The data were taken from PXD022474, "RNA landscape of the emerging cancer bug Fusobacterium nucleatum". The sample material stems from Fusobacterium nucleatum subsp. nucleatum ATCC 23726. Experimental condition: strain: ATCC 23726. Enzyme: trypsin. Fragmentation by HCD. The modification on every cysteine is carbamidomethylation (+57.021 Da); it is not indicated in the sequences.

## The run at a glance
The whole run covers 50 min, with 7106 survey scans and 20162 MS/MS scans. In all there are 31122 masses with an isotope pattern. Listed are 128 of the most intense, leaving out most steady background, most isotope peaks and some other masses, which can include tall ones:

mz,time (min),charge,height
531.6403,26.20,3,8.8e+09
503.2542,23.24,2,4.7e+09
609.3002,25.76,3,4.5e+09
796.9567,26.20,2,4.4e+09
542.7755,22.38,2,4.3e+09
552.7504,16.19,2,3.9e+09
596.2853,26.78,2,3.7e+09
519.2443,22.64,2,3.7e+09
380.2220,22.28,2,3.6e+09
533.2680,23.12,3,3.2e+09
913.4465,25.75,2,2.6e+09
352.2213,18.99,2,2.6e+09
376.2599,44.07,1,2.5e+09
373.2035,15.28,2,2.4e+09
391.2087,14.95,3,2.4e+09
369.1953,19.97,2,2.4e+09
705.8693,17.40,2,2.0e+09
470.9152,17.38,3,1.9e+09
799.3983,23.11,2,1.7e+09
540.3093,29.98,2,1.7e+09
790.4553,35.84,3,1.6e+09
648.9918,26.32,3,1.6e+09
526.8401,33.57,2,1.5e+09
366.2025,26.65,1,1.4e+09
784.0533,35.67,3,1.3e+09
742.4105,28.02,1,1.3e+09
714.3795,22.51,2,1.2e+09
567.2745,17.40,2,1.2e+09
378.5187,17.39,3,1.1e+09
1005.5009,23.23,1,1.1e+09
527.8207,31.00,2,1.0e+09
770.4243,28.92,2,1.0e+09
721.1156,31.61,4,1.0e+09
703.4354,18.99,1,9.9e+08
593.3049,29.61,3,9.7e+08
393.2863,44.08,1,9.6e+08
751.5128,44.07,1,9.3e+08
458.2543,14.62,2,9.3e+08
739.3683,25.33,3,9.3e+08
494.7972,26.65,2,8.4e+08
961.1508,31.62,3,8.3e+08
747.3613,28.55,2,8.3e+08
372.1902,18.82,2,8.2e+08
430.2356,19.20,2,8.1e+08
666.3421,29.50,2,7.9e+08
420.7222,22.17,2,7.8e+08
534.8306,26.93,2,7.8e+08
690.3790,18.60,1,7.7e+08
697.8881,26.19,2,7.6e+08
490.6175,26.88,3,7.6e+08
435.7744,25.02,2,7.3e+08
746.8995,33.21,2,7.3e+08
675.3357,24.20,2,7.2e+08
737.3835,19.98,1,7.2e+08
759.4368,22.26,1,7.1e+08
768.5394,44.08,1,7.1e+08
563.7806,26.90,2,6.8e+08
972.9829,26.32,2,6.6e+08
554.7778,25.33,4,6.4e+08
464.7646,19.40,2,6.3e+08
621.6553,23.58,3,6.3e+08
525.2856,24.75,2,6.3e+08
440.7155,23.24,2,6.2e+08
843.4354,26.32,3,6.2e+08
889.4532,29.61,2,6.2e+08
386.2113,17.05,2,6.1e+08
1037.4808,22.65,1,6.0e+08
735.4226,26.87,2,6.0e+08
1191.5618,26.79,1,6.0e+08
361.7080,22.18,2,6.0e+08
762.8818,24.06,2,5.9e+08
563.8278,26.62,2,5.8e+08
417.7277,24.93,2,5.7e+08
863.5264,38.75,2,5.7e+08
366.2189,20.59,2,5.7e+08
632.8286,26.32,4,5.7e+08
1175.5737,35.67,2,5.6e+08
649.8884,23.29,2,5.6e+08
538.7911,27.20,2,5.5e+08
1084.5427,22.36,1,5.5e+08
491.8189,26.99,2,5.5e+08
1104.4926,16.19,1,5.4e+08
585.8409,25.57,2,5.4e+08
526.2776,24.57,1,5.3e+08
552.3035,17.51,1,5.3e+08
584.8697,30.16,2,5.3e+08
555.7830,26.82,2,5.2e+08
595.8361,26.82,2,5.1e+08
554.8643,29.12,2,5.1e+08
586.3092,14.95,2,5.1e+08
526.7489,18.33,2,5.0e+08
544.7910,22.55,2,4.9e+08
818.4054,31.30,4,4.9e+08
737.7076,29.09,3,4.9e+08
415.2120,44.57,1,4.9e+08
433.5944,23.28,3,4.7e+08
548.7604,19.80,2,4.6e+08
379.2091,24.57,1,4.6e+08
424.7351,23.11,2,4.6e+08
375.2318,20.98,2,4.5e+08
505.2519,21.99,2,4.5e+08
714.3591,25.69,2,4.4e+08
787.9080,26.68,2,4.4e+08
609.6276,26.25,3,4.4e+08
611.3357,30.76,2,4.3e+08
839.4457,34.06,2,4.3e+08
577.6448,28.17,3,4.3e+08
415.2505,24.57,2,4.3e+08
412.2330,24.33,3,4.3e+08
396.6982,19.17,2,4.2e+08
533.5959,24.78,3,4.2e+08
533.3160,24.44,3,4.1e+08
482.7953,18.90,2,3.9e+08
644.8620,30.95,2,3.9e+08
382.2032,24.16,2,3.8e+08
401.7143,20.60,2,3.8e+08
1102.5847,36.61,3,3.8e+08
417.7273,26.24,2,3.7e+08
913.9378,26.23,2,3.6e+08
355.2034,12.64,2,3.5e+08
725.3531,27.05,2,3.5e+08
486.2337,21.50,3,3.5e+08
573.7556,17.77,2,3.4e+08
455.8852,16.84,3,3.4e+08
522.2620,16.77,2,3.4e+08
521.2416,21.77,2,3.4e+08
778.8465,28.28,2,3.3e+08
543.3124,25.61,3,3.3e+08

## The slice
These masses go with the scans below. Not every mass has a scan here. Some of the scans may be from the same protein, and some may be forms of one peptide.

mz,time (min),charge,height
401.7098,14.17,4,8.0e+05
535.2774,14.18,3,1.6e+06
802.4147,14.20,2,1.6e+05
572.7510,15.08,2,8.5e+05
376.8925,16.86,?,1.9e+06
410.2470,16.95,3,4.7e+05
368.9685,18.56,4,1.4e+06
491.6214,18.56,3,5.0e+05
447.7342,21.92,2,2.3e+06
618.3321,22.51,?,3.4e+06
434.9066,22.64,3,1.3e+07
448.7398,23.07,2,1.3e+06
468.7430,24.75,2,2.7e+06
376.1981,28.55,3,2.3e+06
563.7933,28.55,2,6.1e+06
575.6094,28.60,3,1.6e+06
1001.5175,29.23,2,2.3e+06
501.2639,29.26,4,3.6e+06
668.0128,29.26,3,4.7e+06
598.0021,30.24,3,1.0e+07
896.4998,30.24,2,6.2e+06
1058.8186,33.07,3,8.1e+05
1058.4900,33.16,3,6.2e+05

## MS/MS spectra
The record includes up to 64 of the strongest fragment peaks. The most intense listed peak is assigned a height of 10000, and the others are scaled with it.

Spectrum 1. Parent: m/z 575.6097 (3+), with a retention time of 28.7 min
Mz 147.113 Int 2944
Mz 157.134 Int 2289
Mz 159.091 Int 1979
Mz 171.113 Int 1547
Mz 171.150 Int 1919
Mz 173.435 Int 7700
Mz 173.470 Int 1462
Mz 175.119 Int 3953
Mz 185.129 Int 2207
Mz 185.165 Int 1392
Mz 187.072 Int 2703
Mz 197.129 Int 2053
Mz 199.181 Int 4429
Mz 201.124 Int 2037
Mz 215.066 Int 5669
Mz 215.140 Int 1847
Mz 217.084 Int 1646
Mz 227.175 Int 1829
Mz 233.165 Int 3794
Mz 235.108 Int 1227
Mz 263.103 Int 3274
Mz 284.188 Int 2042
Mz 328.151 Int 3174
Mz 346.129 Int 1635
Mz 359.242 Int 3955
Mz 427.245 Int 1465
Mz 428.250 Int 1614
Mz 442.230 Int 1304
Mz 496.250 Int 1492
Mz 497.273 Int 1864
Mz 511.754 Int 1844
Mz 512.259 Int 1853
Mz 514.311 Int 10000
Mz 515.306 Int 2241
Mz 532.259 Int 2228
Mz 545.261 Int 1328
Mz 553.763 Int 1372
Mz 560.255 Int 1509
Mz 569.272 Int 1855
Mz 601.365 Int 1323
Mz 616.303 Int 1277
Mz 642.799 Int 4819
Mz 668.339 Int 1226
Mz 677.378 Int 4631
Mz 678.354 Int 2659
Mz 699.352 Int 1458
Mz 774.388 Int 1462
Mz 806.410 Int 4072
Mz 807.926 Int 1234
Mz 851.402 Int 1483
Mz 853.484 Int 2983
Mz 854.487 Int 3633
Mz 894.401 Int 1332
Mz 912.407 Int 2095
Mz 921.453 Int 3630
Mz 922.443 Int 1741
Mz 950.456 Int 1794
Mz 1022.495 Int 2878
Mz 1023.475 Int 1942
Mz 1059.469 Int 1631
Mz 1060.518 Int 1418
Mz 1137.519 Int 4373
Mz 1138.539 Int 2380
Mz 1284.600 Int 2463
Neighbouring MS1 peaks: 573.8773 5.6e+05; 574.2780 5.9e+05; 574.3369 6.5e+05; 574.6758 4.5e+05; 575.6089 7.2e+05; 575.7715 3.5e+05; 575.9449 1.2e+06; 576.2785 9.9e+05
Ion assignments: nothing assigned
Assignment: unidentified
Part of the spectrum fits: IAAEGLIFDEATPDHK/3 at m/z 576.29, with y1 147.113, b2 185.129, b5 442.230, y4 496.250, y6 668.339, y8 912.407, y9 1059.469

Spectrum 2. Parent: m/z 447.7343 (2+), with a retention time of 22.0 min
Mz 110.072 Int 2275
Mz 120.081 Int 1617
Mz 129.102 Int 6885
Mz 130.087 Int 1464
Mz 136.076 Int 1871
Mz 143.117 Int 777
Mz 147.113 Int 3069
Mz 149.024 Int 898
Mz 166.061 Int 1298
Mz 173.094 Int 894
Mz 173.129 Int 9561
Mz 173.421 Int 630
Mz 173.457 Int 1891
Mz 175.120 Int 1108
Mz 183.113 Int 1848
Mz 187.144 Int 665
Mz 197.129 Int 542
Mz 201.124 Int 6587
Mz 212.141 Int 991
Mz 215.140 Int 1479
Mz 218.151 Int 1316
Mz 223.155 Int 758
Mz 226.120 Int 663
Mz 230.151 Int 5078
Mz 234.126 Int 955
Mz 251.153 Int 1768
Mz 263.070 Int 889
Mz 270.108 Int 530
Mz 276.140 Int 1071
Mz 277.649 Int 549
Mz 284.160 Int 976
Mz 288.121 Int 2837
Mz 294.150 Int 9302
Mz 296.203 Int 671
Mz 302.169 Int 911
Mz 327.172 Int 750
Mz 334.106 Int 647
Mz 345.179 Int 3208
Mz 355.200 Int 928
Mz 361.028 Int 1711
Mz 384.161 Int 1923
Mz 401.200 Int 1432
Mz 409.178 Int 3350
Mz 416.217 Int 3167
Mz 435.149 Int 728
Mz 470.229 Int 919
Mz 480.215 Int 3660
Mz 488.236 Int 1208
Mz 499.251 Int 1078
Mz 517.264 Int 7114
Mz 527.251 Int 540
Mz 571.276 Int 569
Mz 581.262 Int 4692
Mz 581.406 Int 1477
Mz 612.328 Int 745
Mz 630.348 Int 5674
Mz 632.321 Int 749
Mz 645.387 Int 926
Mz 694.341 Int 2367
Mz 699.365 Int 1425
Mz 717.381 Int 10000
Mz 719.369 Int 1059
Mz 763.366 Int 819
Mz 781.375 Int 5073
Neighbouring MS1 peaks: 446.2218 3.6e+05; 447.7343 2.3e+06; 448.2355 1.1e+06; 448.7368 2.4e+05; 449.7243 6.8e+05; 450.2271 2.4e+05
Ion assignments: {"147.113": "y1 +K", "294.150": "y2 +M(+15.99)", "409.178": "y3 +D", "480.215": "y4 +A", "581.262": "y5 +T", "694.341": "y6 +L", "781.375": "y7 +S", "201.124": "b2 +IS", "129.102": "y1-H2O", "130.087": "y1-NH3", "230.151": "y2-CH4SO", "276.140": "y2-H2O", "345.179": "y3-CH4SO", "416.217": "y4-CH4SO", "517.264": "y5-CH4SO", "630.348": "y6-CH4SO", "717.381": "y7-CH4SO", "763.366": "y7-H2O", "183.113": "b2-H2O", "173.129": "a2", "270.108": "int. TAD-H2O", "288.121": "int. TAD", "334.106": "int. ADM(+15.99)"}
Assignment: ISLTADM(+15.99)K (high, 99%)
Protein: 8-amino-7-oxononanoate synthase (bioF, D5RDM5)

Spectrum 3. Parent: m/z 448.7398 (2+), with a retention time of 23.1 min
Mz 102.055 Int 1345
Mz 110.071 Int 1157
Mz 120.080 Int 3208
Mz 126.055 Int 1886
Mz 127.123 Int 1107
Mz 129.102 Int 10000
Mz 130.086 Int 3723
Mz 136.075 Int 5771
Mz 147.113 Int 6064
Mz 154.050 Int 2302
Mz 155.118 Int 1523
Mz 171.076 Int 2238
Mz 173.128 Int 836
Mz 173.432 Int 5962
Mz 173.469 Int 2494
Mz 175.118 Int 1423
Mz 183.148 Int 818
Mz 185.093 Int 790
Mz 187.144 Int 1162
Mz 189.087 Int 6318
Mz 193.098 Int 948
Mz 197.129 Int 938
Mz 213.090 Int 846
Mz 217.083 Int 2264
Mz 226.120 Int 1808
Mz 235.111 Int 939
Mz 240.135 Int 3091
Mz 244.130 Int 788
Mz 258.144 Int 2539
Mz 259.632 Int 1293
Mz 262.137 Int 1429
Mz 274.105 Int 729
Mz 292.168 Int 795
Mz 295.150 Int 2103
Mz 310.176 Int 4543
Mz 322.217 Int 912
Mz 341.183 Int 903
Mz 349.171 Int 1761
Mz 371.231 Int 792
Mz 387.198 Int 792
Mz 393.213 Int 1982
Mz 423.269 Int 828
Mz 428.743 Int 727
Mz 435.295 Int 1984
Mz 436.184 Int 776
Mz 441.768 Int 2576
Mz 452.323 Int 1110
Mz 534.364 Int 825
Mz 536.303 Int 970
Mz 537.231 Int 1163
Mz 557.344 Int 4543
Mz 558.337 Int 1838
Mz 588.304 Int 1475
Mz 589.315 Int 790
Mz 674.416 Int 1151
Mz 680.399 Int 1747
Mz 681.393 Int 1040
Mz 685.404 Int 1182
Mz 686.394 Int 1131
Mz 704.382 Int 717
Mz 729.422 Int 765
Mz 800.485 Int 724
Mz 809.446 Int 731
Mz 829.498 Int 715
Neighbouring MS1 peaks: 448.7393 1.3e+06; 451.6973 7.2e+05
Ion assignments: {"147.113": "y1 +K", "310.176": "y2 +Y", "680.399": "y6", "809.446": "y7 +E", "217.083": "b2 +SE", "274.105": "b3 +G", "129.102": "y1-H2O", "130.086": "y1-NH3", "292.168": "y2-H2O", "189.087": "a2", "240.135": "int. GSL-H2O", "258.144": "int. GSL", "371.231": "int. GSLI", "102.055": "imm E", "136.075": "imm Y"}
Assignment: SEGSLIYK (fairly high, 95%)
Protein: FAD:protein FMN transferase (HMPREF0397_1843, D5RF58)

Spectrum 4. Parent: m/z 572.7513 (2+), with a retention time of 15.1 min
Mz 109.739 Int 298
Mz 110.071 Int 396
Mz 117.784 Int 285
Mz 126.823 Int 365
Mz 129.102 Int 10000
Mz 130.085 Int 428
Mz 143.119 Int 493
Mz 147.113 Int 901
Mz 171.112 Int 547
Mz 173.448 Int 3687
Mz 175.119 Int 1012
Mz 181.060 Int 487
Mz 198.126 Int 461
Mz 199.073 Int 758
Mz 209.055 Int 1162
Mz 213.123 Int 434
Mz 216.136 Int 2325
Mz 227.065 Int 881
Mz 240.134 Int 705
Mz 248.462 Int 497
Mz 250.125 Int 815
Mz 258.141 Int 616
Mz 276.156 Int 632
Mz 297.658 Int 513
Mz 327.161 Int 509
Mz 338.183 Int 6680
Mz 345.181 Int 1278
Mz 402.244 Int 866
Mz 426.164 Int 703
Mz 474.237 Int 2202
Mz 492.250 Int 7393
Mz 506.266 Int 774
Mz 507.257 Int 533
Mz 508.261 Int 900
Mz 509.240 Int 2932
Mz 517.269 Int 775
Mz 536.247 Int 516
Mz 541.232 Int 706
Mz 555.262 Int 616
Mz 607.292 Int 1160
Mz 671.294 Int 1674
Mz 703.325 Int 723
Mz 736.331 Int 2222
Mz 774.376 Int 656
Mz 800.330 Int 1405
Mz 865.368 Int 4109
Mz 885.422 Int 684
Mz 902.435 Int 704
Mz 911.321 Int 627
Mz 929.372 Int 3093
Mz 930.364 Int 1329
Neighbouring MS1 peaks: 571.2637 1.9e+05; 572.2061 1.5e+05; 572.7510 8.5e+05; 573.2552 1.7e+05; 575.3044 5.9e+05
Ion assignments: {"175.119": "y1 +R", "338.183": "y2 +Y", "671.294": "y5 +AM(+15.99)D", "800.330": "y6 +E", "929.372": "y7 +E", "216.136": "b2 +SK", "345.181": "b3 +E", "536.247": "y4-CH4SO", "736.331": "y6-CH4SO", "865.368": "y7-CH4SO", "198.126": "b2-H2O"}
Assignment: SKEEAM(+15.99)DYR (high, 99%)
Protein: Aspartyl/glutamyl-tRNA(Asn/Gln) amidotransferase subunit B (gatB, Q8R680)

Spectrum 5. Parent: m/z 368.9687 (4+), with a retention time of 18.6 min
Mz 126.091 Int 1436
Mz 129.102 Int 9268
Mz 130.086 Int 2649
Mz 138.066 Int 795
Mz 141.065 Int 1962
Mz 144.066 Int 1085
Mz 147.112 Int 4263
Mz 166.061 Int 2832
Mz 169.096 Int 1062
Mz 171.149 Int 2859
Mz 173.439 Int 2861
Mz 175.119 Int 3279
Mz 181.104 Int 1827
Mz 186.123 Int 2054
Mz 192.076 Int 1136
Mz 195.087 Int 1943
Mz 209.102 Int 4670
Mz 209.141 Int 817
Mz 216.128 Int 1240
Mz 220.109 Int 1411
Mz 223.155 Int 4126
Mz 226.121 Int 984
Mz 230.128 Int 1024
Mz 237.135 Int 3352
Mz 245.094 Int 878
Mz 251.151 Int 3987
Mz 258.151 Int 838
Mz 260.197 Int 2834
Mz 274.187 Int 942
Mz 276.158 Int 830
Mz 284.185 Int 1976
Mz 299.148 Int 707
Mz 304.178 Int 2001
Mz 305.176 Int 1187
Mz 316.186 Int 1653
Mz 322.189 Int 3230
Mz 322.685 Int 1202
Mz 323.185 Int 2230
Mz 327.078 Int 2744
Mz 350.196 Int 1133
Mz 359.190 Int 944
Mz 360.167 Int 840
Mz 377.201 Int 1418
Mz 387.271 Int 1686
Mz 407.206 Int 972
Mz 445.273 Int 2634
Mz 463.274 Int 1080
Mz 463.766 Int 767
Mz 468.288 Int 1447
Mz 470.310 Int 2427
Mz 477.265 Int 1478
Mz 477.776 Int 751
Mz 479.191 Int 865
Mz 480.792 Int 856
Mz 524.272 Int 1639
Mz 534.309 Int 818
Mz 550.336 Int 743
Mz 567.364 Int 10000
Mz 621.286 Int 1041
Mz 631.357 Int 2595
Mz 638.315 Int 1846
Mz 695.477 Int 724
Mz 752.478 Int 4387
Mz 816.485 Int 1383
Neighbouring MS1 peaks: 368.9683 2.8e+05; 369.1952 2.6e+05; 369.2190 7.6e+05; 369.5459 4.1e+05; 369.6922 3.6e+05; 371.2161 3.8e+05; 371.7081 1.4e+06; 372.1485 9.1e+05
Ion assignments: {"175.119": "y1 +R", "274.187": "y2 +V", "387.271": "y3 +I", "534.309": "y4 +M(+15.99)", "631.357": "y5 +P", "316.186": "y5++", "816.485": "y7 +GK", "477.265": "y8++ +H", "470.310": "y4-CH4SO", "567.364": "y5-CH4SO", "284.185": "y5-CH4SO++", "752.478": "y7-CH4SO", "445.273": "y8-CH4SO++", "171.149": "a2"}
Assignment: VVHLAHGKPM(+15.99)IVR (fairly high, 90%)
Protein: Bifunctional protein GlmU (glmU, D5RDF8)

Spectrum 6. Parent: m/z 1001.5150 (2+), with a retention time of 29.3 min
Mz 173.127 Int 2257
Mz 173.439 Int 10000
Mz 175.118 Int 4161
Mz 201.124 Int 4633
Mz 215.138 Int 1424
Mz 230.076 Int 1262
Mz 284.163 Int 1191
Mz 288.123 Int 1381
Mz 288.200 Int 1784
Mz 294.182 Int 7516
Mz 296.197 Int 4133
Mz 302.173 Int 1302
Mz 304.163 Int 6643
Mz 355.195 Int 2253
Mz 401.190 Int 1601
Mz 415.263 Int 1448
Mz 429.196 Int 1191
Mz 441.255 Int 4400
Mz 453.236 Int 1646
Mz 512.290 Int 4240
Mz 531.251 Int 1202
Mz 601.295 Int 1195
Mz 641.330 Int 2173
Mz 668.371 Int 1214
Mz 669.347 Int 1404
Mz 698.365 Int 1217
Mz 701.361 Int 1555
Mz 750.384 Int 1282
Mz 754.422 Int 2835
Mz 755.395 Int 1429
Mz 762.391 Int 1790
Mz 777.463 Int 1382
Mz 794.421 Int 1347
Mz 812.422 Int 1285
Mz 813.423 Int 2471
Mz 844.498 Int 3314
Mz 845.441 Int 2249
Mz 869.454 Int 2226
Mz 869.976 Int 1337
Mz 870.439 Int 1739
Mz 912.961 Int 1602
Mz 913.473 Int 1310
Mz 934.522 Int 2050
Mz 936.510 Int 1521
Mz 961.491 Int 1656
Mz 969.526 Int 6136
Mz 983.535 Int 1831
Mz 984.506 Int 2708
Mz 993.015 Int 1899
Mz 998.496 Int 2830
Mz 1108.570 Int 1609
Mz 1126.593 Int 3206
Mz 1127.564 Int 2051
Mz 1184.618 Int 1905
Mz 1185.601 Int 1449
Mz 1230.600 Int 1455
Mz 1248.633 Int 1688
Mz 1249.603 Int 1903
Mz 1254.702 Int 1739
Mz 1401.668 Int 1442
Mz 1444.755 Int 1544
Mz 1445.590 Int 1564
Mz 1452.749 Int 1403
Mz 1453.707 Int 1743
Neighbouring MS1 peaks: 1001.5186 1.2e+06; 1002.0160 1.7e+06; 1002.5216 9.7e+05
Ion assignments: {"294.182": "y2 +FK", "441.255": "y3 +F", "512.290": "y4 +A", "641.330": "y5 +E", "754.422": "y6 +I", "869.454": "y7 +D", "998.496": "y8 +E", "1126.593": "y9 +K", "1254.702": "y10 +K", "701.361": "y11++ +M(+15.99)", "201.124": "b2 +IS", "415.263": "b4 +LT", "1248.633": "b11", "1108.570": "y9-H2O", "1452.749": "y12-CH4SO", "296.197": "b3-H2O", "1230.600": "b11-H2O", "173.127": "a2", "969.526": "prec-CH4SO++", "993.015": "prec-NH3++", "284.163": "int. SLT-H2O", "288.123": "int. TAD", "302.173": "int. SLT"}
Assignment: ISLTADM(+15.99)KKEDIEAFFK (high, 99%)
Protein: 8-amino-7-oxononanoate synthase (bioF, D5RDM5)

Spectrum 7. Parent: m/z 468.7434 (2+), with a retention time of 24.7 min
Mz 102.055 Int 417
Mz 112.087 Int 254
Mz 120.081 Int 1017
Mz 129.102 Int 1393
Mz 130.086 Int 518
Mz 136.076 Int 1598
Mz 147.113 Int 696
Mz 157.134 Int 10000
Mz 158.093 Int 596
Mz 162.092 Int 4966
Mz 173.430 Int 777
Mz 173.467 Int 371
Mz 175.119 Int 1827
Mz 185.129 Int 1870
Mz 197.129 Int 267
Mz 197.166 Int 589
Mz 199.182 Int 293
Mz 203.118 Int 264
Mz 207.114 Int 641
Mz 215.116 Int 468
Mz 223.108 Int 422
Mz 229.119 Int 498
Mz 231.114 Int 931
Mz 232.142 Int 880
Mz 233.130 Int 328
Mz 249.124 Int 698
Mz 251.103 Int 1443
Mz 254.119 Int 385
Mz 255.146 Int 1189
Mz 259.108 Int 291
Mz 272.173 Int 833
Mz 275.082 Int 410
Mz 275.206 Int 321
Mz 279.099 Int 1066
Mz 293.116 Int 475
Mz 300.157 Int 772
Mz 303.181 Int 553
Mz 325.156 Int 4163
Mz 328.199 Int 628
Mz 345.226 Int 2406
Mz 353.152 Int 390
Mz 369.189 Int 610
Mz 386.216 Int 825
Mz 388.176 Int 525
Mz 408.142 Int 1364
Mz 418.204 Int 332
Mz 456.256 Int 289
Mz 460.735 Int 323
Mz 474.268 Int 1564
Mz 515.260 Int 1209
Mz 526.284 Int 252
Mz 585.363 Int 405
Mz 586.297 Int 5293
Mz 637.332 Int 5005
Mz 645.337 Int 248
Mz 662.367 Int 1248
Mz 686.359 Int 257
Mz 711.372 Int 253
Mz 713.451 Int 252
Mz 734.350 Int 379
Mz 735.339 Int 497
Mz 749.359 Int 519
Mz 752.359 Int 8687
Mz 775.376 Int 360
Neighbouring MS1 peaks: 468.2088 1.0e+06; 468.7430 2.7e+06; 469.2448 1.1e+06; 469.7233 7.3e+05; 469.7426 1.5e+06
Ion assignments: {"175.119": "y1 +R", "232.142": "y2 +G", "345.226": "y3 +I", "474.268": "y4 +E", "637.332": "y5 +Y", "752.359": "y6 +D", "185.129": "b2 +AI", "300.157": "b3 +D", "158.093": "y1-NH3", "215.116": "y2-NH3", "328.199": "y3-NH3", "456.256": "y4-H2O", "734.350": "y6-H2O", "735.339": "y6-NH3", "157.134": "a2", "229.119": "int. ID", "251.103": "int. DY-CO", "279.099": "int. DY", "293.116": "int. YE", "408.142": "int. DYE", "102.055": "imm E", "112.087": "imm R-NH3", "136.076": "imm Y"}
Assignment: AIDYEIGR (high, 99%)
Protein: Aspartyl/glutamyl-tRNA(Asn/Gln) amidotransferase subunit B (gatB, Q8R680)

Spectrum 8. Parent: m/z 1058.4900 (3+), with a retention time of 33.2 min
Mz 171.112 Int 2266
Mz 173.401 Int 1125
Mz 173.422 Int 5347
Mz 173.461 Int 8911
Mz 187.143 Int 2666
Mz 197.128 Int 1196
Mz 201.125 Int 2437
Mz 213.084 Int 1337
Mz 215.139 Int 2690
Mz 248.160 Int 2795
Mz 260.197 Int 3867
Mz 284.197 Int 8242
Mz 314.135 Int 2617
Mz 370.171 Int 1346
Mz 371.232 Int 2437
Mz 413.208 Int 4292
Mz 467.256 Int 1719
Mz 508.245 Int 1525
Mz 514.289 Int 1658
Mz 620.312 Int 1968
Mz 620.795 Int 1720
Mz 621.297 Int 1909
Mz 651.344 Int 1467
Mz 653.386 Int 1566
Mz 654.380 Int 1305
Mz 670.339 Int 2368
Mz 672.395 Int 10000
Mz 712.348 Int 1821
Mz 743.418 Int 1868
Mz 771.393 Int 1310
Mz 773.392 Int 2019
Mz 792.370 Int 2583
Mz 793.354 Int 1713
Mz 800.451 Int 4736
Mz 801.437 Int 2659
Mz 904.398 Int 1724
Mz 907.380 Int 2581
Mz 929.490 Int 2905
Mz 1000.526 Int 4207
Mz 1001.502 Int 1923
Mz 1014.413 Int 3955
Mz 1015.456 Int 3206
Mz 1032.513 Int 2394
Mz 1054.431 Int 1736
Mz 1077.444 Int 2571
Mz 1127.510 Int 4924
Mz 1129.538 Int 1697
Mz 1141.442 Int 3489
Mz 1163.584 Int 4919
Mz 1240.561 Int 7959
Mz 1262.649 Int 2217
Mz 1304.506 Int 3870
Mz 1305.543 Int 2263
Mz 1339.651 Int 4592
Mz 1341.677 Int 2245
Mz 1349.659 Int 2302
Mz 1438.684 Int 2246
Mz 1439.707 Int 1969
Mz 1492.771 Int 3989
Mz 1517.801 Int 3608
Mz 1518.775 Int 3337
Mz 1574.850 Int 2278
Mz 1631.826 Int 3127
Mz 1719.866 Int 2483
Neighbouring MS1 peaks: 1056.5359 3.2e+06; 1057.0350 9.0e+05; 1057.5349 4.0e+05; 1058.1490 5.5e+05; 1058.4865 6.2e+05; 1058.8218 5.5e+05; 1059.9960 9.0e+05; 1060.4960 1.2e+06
Ion assignments: {"260.197": "y2 +IK", "620.312": "y5 +CAE", "792.370": "y7 +GD", "907.380": "y8 +D", "1054.431": "y9 +M(+15.99)", "1141.442": "y10 +S", "1304.506": "y11 +Y", "1015.456": "y26+++", "508.245": "b4", "1014.413": "b8", "1127.510": "b9 +I", "1240.561": "b10 +L", "620.795": "b10++", "1339.651": "b11 +V", "670.339": "b11++", "371.232": "y3-H2O", "621.297": "b10++ isotope"}
Assignment: KYSENYNDILVVTETVYSM(+15.99)DGDCAEIK selected as M+1 (fairly high, 90%)
Protein: 8-amino-7-oxononanoate synthase (bioF, D5RDM5)

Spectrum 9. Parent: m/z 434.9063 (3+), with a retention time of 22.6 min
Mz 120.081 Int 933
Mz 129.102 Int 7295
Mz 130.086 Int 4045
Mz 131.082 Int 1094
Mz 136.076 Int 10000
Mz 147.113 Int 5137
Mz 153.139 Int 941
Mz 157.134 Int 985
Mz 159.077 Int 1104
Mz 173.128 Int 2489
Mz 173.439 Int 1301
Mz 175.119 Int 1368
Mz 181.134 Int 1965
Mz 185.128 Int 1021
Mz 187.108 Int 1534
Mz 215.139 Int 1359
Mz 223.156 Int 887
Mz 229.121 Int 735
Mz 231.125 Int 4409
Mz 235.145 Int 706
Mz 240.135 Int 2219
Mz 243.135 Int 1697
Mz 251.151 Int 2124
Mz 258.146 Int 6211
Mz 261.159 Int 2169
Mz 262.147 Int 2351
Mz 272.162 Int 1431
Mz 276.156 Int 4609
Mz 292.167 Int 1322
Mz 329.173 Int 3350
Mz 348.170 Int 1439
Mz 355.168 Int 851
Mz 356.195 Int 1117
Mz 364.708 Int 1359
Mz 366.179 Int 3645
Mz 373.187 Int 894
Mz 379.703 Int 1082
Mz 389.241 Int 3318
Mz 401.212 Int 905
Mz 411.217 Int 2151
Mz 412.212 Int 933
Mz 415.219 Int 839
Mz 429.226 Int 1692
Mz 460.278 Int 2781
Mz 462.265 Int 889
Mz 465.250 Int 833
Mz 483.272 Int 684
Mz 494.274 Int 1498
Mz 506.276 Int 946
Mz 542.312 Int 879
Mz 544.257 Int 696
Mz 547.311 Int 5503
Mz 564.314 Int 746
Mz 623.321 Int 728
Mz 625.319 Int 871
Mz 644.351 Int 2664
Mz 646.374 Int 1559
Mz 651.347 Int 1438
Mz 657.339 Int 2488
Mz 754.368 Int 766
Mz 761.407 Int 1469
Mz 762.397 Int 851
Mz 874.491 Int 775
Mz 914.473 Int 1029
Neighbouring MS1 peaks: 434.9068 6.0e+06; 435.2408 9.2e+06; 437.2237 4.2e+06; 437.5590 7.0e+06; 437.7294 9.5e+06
Ion assignments: {"147.113": "y1 +K", "276.156": "y2 +E", "389.241": "y3 +L", "460.278": "y4 +A", "547.311": "y5 +S", "646.374": "y6 +V", "761.407": "y7 +D", "874.491": "y8 +L", "506.276": "y9++ +H", "292.167": "b2 +YK", "429.226": "b3 +H", "542.312": "b4 +L", "657.339": "b5 +D", "329.173": "b5++", "914.473": "b8 +VSA", "129.102": "y1-H2O", "130.086": "y1-NH3", "258.146": "y2-H2O", "411.217": "b3-H2O", "131.082": "int. SA-CO", "157.134": "int. AL-CO", "159.077": "int. SA", "185.128": "int. AL", "187.108": "int. VS", "215.139": "int. LE-CO", "223.156": "int. HL-CO", "243.135": "int. LE", "251.151": "int. HL", "272.162": "int. SAL", "366.179": "int. HLD", "415.219": "int. LDVS", "465.250": "int. HLDV", "494.274": "int. KHLD", "136.076": "imm Y"}
Assignment: YKHLDVSALEK (high, 99%)
Protein: 8-amino-7-oxononanoate synthase (bioF, D5RDM5)

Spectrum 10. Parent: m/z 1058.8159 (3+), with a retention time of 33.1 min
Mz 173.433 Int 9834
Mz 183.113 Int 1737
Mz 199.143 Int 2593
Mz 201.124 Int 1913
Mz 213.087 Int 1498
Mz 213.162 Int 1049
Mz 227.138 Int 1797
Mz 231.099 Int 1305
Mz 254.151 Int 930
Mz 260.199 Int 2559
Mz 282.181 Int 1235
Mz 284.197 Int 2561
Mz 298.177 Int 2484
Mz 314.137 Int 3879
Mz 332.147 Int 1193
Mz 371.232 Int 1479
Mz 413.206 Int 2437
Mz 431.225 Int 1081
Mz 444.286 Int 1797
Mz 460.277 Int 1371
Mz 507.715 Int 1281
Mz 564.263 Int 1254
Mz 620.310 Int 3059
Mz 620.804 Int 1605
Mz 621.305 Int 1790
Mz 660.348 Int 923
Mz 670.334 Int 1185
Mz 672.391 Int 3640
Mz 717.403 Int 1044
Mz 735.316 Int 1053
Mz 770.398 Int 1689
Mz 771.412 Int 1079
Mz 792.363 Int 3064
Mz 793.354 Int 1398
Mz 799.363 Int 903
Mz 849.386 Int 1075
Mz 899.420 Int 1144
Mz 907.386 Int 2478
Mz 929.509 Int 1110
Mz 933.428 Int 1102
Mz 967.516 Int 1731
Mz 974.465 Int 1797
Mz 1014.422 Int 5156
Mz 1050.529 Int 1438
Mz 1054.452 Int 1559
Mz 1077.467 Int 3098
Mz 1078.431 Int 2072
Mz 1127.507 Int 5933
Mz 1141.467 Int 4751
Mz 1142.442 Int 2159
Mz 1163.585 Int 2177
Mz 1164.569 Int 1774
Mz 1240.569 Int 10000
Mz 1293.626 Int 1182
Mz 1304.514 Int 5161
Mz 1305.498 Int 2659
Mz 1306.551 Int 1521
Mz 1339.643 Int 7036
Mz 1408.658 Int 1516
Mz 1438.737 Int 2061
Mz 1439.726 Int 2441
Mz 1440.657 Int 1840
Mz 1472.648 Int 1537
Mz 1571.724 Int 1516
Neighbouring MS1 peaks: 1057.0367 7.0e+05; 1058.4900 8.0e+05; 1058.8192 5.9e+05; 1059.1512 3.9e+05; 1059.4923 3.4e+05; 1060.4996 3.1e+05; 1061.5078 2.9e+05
Ion assignments: {"260.199": "y2 +IK", "460.277": "y4 +AE", "620.310": "y5 +C", "792.363": "y7 +GD", "907.386": "y8 +D", "1141.467": "y10 +SM(+15.99)", "1304.514": "y11 +Y", "1014.422": "b8", "507.715": "b8++", "1127.507": "b9 +I", "564.263": "b9++", "1240.569": "b10 +L", "620.804": "b10++", "1339.643": "b11 +V", "670.334": "b11++", "1438.737": "b12 +V", "770.398": "b13++ +T", "371.232": "y3-H2O", "183.113": "int. VT-H2O", "199.143": "int. VV", "201.124": "int. VT", "213.087": "int. TE-H2O", "213.162": "int. LV", "231.099": "int. TE", "314.137": "int. TET-H2O", "332.147": "int. TET", "621.305": "b10++ isotope"}
Assignment: KYSENYNDILVVTETVYSM(+15.99)DGDCAEIK selected as M+2 (high, 99%)
Protein: 8-amino-7-oxononanoate synthase (bioF, D5RDM5)

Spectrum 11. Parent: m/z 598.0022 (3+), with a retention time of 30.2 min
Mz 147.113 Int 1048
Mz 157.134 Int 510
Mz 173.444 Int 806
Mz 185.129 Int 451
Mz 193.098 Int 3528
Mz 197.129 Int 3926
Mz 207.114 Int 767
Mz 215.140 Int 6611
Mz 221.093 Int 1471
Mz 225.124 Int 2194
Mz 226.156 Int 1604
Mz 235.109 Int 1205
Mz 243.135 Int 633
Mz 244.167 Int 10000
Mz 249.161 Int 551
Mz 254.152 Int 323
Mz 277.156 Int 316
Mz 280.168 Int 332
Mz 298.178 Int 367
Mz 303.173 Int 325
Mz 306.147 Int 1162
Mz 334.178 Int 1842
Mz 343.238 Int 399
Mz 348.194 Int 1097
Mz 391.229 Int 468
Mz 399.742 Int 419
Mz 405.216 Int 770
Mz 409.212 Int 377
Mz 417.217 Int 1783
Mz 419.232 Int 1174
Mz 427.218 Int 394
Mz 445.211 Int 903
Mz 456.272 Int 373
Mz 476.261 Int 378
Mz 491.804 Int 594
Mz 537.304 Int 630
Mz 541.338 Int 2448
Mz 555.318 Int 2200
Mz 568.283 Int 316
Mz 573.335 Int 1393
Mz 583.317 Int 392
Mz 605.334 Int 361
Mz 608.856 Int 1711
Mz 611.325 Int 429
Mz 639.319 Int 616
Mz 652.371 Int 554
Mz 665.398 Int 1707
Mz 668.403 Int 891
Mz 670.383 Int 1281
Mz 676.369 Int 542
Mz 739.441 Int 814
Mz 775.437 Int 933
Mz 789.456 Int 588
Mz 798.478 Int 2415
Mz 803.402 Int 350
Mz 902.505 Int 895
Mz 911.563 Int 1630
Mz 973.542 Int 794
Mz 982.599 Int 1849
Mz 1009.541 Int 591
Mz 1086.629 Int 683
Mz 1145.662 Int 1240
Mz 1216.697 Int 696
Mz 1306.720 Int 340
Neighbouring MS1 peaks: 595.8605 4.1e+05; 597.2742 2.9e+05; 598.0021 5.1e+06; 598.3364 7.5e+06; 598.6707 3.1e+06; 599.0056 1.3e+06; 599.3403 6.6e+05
Ion assignments: {"147.113": "y1 +K", "244.167": "y2 +P", "343.238": "y3 +V", "541.338": "y5 +PT", "670.383": "y6 +E", "798.478": "y7 +K", "399.742": "y7++", "911.563": "y8 +I", "982.599": "y9 +A", "491.804": "y9++", "1145.662": "y10 +Y", "573.335": "y10++", "1216.697": "y11 +A", "608.856": "y11++", "665.398": "y12++ +L", "775.437": "y14++ +GY", "243.135": "b2 +EL", "226.156": "y2-H2O", "652.371": "y6-H2O", "391.229": "y7-NH3++", "225.124": "b2-H2O", "445.211": "b4-H2O", "215.140": "a2", "157.134": "int. LA-CO", "185.129": "int. LA", "193.098": "int. GY-CO", "197.129": "int. VP", "207.114": "int. AY-CO", "221.093": "int. GY", "235.109": "int. AY", "249.161": "int. YL-CO", "277.156": "int. YL", "280.168": "int. PTV-H2O", "298.178": "int. PTV", "306.147": "int. AYA", "334.178": "int. LGY", "348.194": "int. YLA", "405.216": "int. GYLA", "419.232": "int. LAYA", "427.218": "int. EPTV"}
Assignment: ELGYLAYAIKEPTVPK (high, 99%)
Protein: 8-amino-7-oxononanoate synthase (bioF, D5RDM5)

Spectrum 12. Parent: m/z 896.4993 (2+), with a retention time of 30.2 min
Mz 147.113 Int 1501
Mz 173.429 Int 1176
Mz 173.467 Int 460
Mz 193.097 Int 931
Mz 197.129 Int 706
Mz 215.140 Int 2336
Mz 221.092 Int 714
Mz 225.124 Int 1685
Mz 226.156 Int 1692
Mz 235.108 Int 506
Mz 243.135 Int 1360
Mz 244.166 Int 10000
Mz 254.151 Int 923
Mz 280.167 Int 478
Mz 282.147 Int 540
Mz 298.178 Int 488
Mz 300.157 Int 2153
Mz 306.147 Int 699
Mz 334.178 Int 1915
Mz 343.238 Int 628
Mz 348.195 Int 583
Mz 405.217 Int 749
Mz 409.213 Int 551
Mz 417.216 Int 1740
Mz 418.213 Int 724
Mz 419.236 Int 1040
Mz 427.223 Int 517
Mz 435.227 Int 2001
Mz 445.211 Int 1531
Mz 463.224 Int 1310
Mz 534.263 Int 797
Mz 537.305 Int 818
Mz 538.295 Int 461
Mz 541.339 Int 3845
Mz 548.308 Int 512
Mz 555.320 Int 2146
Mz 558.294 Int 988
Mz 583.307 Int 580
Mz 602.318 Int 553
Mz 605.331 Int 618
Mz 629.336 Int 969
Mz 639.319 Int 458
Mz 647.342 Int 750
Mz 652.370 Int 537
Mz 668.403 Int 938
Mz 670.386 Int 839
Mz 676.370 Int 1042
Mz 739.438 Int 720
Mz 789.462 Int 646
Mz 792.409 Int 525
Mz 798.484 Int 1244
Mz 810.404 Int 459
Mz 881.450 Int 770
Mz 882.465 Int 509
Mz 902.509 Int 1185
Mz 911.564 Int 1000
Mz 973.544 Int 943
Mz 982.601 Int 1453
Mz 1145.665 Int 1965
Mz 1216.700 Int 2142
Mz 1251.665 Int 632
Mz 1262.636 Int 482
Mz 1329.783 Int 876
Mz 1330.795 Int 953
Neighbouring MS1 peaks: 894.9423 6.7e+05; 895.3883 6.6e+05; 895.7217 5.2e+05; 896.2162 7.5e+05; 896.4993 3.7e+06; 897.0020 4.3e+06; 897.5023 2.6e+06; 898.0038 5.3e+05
The same neutral mass as scan 11, at another charge and at about the same time. The peaks in common include scan 11's y3, y5, y6, y7, y8, y9, y10 and y11.
Ion assignments: {"147.113": "y1 +K", "244.166": "y2 +P", "343.238": "y3 +V", "541.339": "y5 +PT", "670.386": "y6 +E", "798.484": "y7 +K", "911.564": "y8 +I", "982.601": "y9 +A", "1145.665": "y10 +Y", "1216.700": "y11 +A", "1329.783": "y12 +L", "243.135": "b2 +EL", "300.157": "b3 +G", "463.224": "b4 +Y", "647.342": "b6 +LA", "810.404": "b7 +Y", "881.450": "b8 +A", "1251.665": "b11 +IKE", "226.156": "y2-H2O", "652.370": "y6-H2O", "225.124": "b2-H2O", "282.147": "b3-H2O", "445.211": "b4-H2O", "558.294": "b5-H2O", "629.336": "b6-H2O", "792.409": "b7-H2O", "215.140": "a2", "435.227": "a4", "193.097": "int. GY-CO", "197.129": "int. VP", "221.092": "int. GY", "235.108": "int. AY", "280.167": "int. PTV-H2O", "298.178": "int. PTV", "306.147": "int. AYA", "334.178": "int. LGY", "348.195": "int. YLA", "405.217": "int. GYLA", "427.223": "int. EPTV", "1330.795": "y12 isotope"}
Assignment: ELGYLAYAIKEPTVPK (high, 99%)
Protein: 8-amino-7-oxononanoate synthase (bioF, D5RDM5)

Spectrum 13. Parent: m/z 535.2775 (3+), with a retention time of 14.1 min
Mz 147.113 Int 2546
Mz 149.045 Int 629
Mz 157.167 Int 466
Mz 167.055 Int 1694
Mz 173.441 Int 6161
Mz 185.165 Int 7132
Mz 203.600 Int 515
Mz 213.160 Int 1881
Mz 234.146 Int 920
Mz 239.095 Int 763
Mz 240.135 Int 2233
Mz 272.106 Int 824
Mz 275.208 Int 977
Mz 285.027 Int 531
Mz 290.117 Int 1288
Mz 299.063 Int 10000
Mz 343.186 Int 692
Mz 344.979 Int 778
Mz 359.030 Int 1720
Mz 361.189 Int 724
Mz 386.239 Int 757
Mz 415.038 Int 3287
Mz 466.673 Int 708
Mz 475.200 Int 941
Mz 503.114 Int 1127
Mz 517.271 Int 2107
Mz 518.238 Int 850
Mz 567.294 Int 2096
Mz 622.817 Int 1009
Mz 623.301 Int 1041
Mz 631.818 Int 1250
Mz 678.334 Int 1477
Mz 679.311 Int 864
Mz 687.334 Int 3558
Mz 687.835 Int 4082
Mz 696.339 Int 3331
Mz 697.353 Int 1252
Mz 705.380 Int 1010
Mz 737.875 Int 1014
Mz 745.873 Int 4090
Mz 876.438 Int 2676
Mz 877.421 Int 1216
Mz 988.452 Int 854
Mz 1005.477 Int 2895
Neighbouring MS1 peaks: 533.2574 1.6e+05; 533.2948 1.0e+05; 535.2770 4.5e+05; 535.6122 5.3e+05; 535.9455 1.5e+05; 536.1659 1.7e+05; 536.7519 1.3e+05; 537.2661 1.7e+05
Ion assignments: {"147.113": "y1 +K", "275.208": "y2 +K", "876.438": "y7", "1005.477": "y8 +E", "567.294": "y9++ +K", "631.818": "y10++ +E", "696.339": "y11++ +E", "745.873": "y12++ +V", "213.160": "b2 +IV", "386.239": "y3-NH3", "988.452": "y8-NH3", "622.817": "y10-H2O++", "623.301": "y10-NH3++", "687.334": "y11-H2O++", "687.835": "y11-NH3++", "185.165": "a2"}
Assignment: IVEEKETNEEQKK (high, 99%)
Protein: Bifunctional protein GlmU (glmU, D5RDF8)

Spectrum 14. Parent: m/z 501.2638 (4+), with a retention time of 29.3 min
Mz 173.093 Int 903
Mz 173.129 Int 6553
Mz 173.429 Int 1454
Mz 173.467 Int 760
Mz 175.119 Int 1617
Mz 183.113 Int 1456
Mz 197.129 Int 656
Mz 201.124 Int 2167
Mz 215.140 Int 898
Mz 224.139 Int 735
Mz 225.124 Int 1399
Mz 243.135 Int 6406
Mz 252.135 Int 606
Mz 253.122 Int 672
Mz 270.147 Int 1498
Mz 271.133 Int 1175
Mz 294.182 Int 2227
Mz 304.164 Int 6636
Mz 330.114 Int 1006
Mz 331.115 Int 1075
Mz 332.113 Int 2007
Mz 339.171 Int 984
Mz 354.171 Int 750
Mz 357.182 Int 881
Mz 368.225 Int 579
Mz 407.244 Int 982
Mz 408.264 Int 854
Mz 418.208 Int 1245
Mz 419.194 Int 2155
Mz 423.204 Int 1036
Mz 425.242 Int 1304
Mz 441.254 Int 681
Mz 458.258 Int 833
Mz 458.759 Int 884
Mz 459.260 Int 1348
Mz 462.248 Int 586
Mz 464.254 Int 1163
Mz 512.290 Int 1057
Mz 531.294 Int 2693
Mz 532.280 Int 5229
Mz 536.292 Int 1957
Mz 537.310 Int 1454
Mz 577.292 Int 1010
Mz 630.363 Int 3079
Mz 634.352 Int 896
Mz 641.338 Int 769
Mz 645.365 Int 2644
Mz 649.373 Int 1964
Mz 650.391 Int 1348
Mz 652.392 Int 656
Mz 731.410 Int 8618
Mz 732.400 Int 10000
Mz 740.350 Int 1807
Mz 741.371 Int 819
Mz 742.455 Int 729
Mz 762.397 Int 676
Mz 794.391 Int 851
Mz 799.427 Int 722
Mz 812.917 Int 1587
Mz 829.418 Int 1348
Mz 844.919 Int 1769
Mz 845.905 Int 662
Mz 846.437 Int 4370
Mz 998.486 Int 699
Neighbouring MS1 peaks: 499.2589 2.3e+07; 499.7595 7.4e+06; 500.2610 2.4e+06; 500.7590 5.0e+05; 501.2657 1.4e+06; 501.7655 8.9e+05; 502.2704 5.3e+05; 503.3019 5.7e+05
The same neutral mass as scan 6, at another charge and at about the same time. The peaks in common include scan 6's b2, y2, y3, y4, y5 and y8.
Ion assignments: {"294.182": "y2 +FK", "441.254": "y3 +F", "512.290": "y4 +A", "641.338": "y5 +E", "998.486": "y8 +EDI", "794.391": "y13++", "844.919": "y14++ +T", "201.124": "b2 +IS", "762.397": "y13-CH4SO++", "812.917": "y14-CH4SO++", "183.113": "b2-H2O", "173.129": "a2"}
Assignment: ISLTADM(+15.99)KKEDIEAFFK (fairly high, 90%)
Protein: 8-amino-7-oxononanoate synthase (bioF, D5RDM5)

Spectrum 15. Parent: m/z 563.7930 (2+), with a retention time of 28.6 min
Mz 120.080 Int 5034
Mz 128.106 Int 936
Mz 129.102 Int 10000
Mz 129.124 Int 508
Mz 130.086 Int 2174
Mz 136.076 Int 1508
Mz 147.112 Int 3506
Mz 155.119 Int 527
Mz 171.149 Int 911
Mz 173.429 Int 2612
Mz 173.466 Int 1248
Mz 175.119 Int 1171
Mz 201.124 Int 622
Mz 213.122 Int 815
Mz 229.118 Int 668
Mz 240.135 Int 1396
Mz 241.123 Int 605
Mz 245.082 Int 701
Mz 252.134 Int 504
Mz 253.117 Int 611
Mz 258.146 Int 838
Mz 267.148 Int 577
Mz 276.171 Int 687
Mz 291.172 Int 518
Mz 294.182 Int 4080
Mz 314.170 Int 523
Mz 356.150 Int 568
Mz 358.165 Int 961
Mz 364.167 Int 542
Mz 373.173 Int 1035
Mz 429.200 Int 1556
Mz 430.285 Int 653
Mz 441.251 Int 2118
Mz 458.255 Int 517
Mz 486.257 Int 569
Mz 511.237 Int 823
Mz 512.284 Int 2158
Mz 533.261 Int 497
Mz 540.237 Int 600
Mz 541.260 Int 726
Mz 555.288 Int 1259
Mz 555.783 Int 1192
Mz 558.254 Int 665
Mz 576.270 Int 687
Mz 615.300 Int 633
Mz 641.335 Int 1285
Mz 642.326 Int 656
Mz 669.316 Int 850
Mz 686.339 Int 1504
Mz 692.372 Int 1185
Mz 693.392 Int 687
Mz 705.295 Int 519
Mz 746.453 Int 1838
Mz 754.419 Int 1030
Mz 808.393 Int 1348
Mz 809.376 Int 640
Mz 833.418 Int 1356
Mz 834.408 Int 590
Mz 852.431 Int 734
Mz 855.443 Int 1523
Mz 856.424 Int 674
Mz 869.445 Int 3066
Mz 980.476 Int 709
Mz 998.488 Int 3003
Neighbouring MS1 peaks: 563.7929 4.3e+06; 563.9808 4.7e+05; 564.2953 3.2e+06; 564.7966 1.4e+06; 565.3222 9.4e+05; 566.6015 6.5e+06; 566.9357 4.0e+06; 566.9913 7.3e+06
Relative to scan 6, the neutral mass is about 875.44 Da lighter. The peaks in common include that scan's y2, y3, y4, y5, y6, y7 and y8.
Ion assignments: {"147.112": "y1 +K", "294.182": "y2 +F", "441.251": "y3 +F", "512.284": "y4 +A", "641.335": "y5 +E", "754.419": "y6 +I", "869.445": "y7 +D", "998.488": "y8 +E", "258.146": "b2 +KE", "373.173": "b3 +D", "486.257": "b4 +I", "615.300": "b5 +E", "686.339": "b6 +A", "980.476": "b8 +FF", "129.102": "y1-H2O", "130.086": "y1-NH3", "276.171": "y2-H2O", "240.135": "b2-H2O", "241.123": "b2-NH3", "356.150": "b3-NH3", "669.316": "b6-NH3", "201.124": "int. DI-CO", "229.118": "int. DI", "314.170": "int. IEA", "358.165": "int. EDI", "429.200": "int. DIEA", "120.080": "imm F"}
Assignment: KEDIEAFFK (high, 99%)
Protein: 8-amino-7-oxononanoate synthase (bioF, D5RDM5)

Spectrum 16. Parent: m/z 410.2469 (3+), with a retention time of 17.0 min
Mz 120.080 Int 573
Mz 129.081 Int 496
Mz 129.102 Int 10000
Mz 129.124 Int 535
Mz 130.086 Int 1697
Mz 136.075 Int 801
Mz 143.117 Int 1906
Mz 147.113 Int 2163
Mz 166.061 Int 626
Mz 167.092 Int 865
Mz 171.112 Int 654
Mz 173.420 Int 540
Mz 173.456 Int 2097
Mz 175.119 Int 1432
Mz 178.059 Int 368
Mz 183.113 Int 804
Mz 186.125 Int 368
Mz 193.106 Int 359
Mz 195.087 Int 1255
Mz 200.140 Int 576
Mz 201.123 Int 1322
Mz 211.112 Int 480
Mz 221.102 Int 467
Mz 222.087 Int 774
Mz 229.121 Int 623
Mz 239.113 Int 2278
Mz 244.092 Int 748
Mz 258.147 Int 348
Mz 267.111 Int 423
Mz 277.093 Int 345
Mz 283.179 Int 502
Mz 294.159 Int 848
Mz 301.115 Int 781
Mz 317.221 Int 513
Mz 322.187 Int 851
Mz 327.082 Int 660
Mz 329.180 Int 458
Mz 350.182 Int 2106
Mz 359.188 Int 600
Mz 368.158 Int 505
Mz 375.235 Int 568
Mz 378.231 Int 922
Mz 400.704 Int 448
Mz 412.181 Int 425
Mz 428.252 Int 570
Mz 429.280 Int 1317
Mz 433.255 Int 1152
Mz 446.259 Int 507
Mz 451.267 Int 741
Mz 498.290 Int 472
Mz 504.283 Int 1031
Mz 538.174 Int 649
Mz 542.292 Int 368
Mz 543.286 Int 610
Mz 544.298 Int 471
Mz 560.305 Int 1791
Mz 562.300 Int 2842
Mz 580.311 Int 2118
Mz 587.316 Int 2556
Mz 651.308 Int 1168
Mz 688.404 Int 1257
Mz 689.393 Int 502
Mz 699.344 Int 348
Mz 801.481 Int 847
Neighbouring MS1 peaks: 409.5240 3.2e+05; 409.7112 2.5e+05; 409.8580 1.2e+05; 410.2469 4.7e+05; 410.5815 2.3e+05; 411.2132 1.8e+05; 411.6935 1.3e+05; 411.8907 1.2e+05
Ion assignments: {"147.113": "y1 +K", "317.221": "y3 +GI", "446.259": "y4 +E", "560.305": "y5 +N", "688.404": "y6 +K", "801.481": "y7 +L", "200.140": "b2 +AK", "329.180": "b3 +E", "428.252": "b4 +V", "129.102": "y1-H2O", "130.086": "y1-NH3", "542.292": "y5-H2O", "543.286": "y5-NH3", "183.113": "b2-NH3"}
Assignment: AKEVLKNEGIK (high, 99%)
Protein: FAD:protein FMN transferase (HMPREF0397_1843, D5RF58)

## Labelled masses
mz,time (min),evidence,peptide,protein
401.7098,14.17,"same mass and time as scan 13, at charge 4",IVEEKETNEEQKK,glmU
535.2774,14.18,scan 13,IVEEKETNEEQKK,glmU
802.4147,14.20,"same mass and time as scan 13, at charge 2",IVEEKETNEEQKK,glmU
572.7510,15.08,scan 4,SKEEAM(+15.99)DYR,gatB
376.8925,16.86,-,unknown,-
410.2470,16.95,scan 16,AKEVLKNEGIK,FAD:protein FMN transferase (D5RF58)
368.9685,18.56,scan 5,VVHLAHGKPM(+15.99)IVR,glmU
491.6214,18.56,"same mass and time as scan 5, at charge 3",VVHLAHGKPM(+15.99)IVR,glmU
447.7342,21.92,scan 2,ISLTADM(+15.99)K,bioF
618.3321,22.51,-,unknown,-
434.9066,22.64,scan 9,YKHLDVSALEK,bioF
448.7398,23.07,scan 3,SEGSLIYK,FAD:protein FMN transferase (D5RF58)
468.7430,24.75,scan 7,AIDYEIGR,gatB
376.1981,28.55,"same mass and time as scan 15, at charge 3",KEDIEAFFK,bioF
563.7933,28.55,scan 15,KEDIEAFFK,bioF
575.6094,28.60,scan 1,unknown,-
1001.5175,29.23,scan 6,ISLTADM(+15.99)KKEDIEAFFK,bioF
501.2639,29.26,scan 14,ISLTADM(+15.99)KKEDIEAFFK,bioF
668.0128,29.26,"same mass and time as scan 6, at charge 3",ISLTADM(+15.99)KKEDIEAFFK,bioF
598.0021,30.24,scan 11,ELGYLAYAIKEPTVPK,bioF
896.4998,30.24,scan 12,ELGYLAYAIKEPTVPK,bioF
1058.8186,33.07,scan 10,KYSENYNDILVVTETVYSM(+15.99)DGDCAEIK selected as M+2,bioF
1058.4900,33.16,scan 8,KYSENYNDILVVTETVYSM(+15.99)DGDCAEIK selected as M+1,bioF

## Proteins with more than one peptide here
- Scans 2, 6, 8, 9, 10, 11, 12, 14 and 15: 6 peptides of 8-amino-7-oxononanoate synthase (bioF, D5RDM5). These scans cover residues 139-149, 153-179, 327-342 and 349-365 of its 377 residues.
- Scans 3 and 16: 2 peptides of FAD:protein FMN transferase (HMPREF0397_1843, D5RF58). These scans cover residues 75-82 and 189-199 of its 339 residues.
- Scans 4 and 7: 2 peptides of Aspartyl/glutamyl-tRNA(Asn/Gln) amidotransferase subunit B (gatB, Q8R680). These scans cover residues 227-234 and 264-272 of its 481 residues.
- Scans 5 and 13: 2 peptides of Bifunctional protein GlmU (glmU, D5RDF8). These scans cover residues 21-33 and 149-161 of its 446 residues.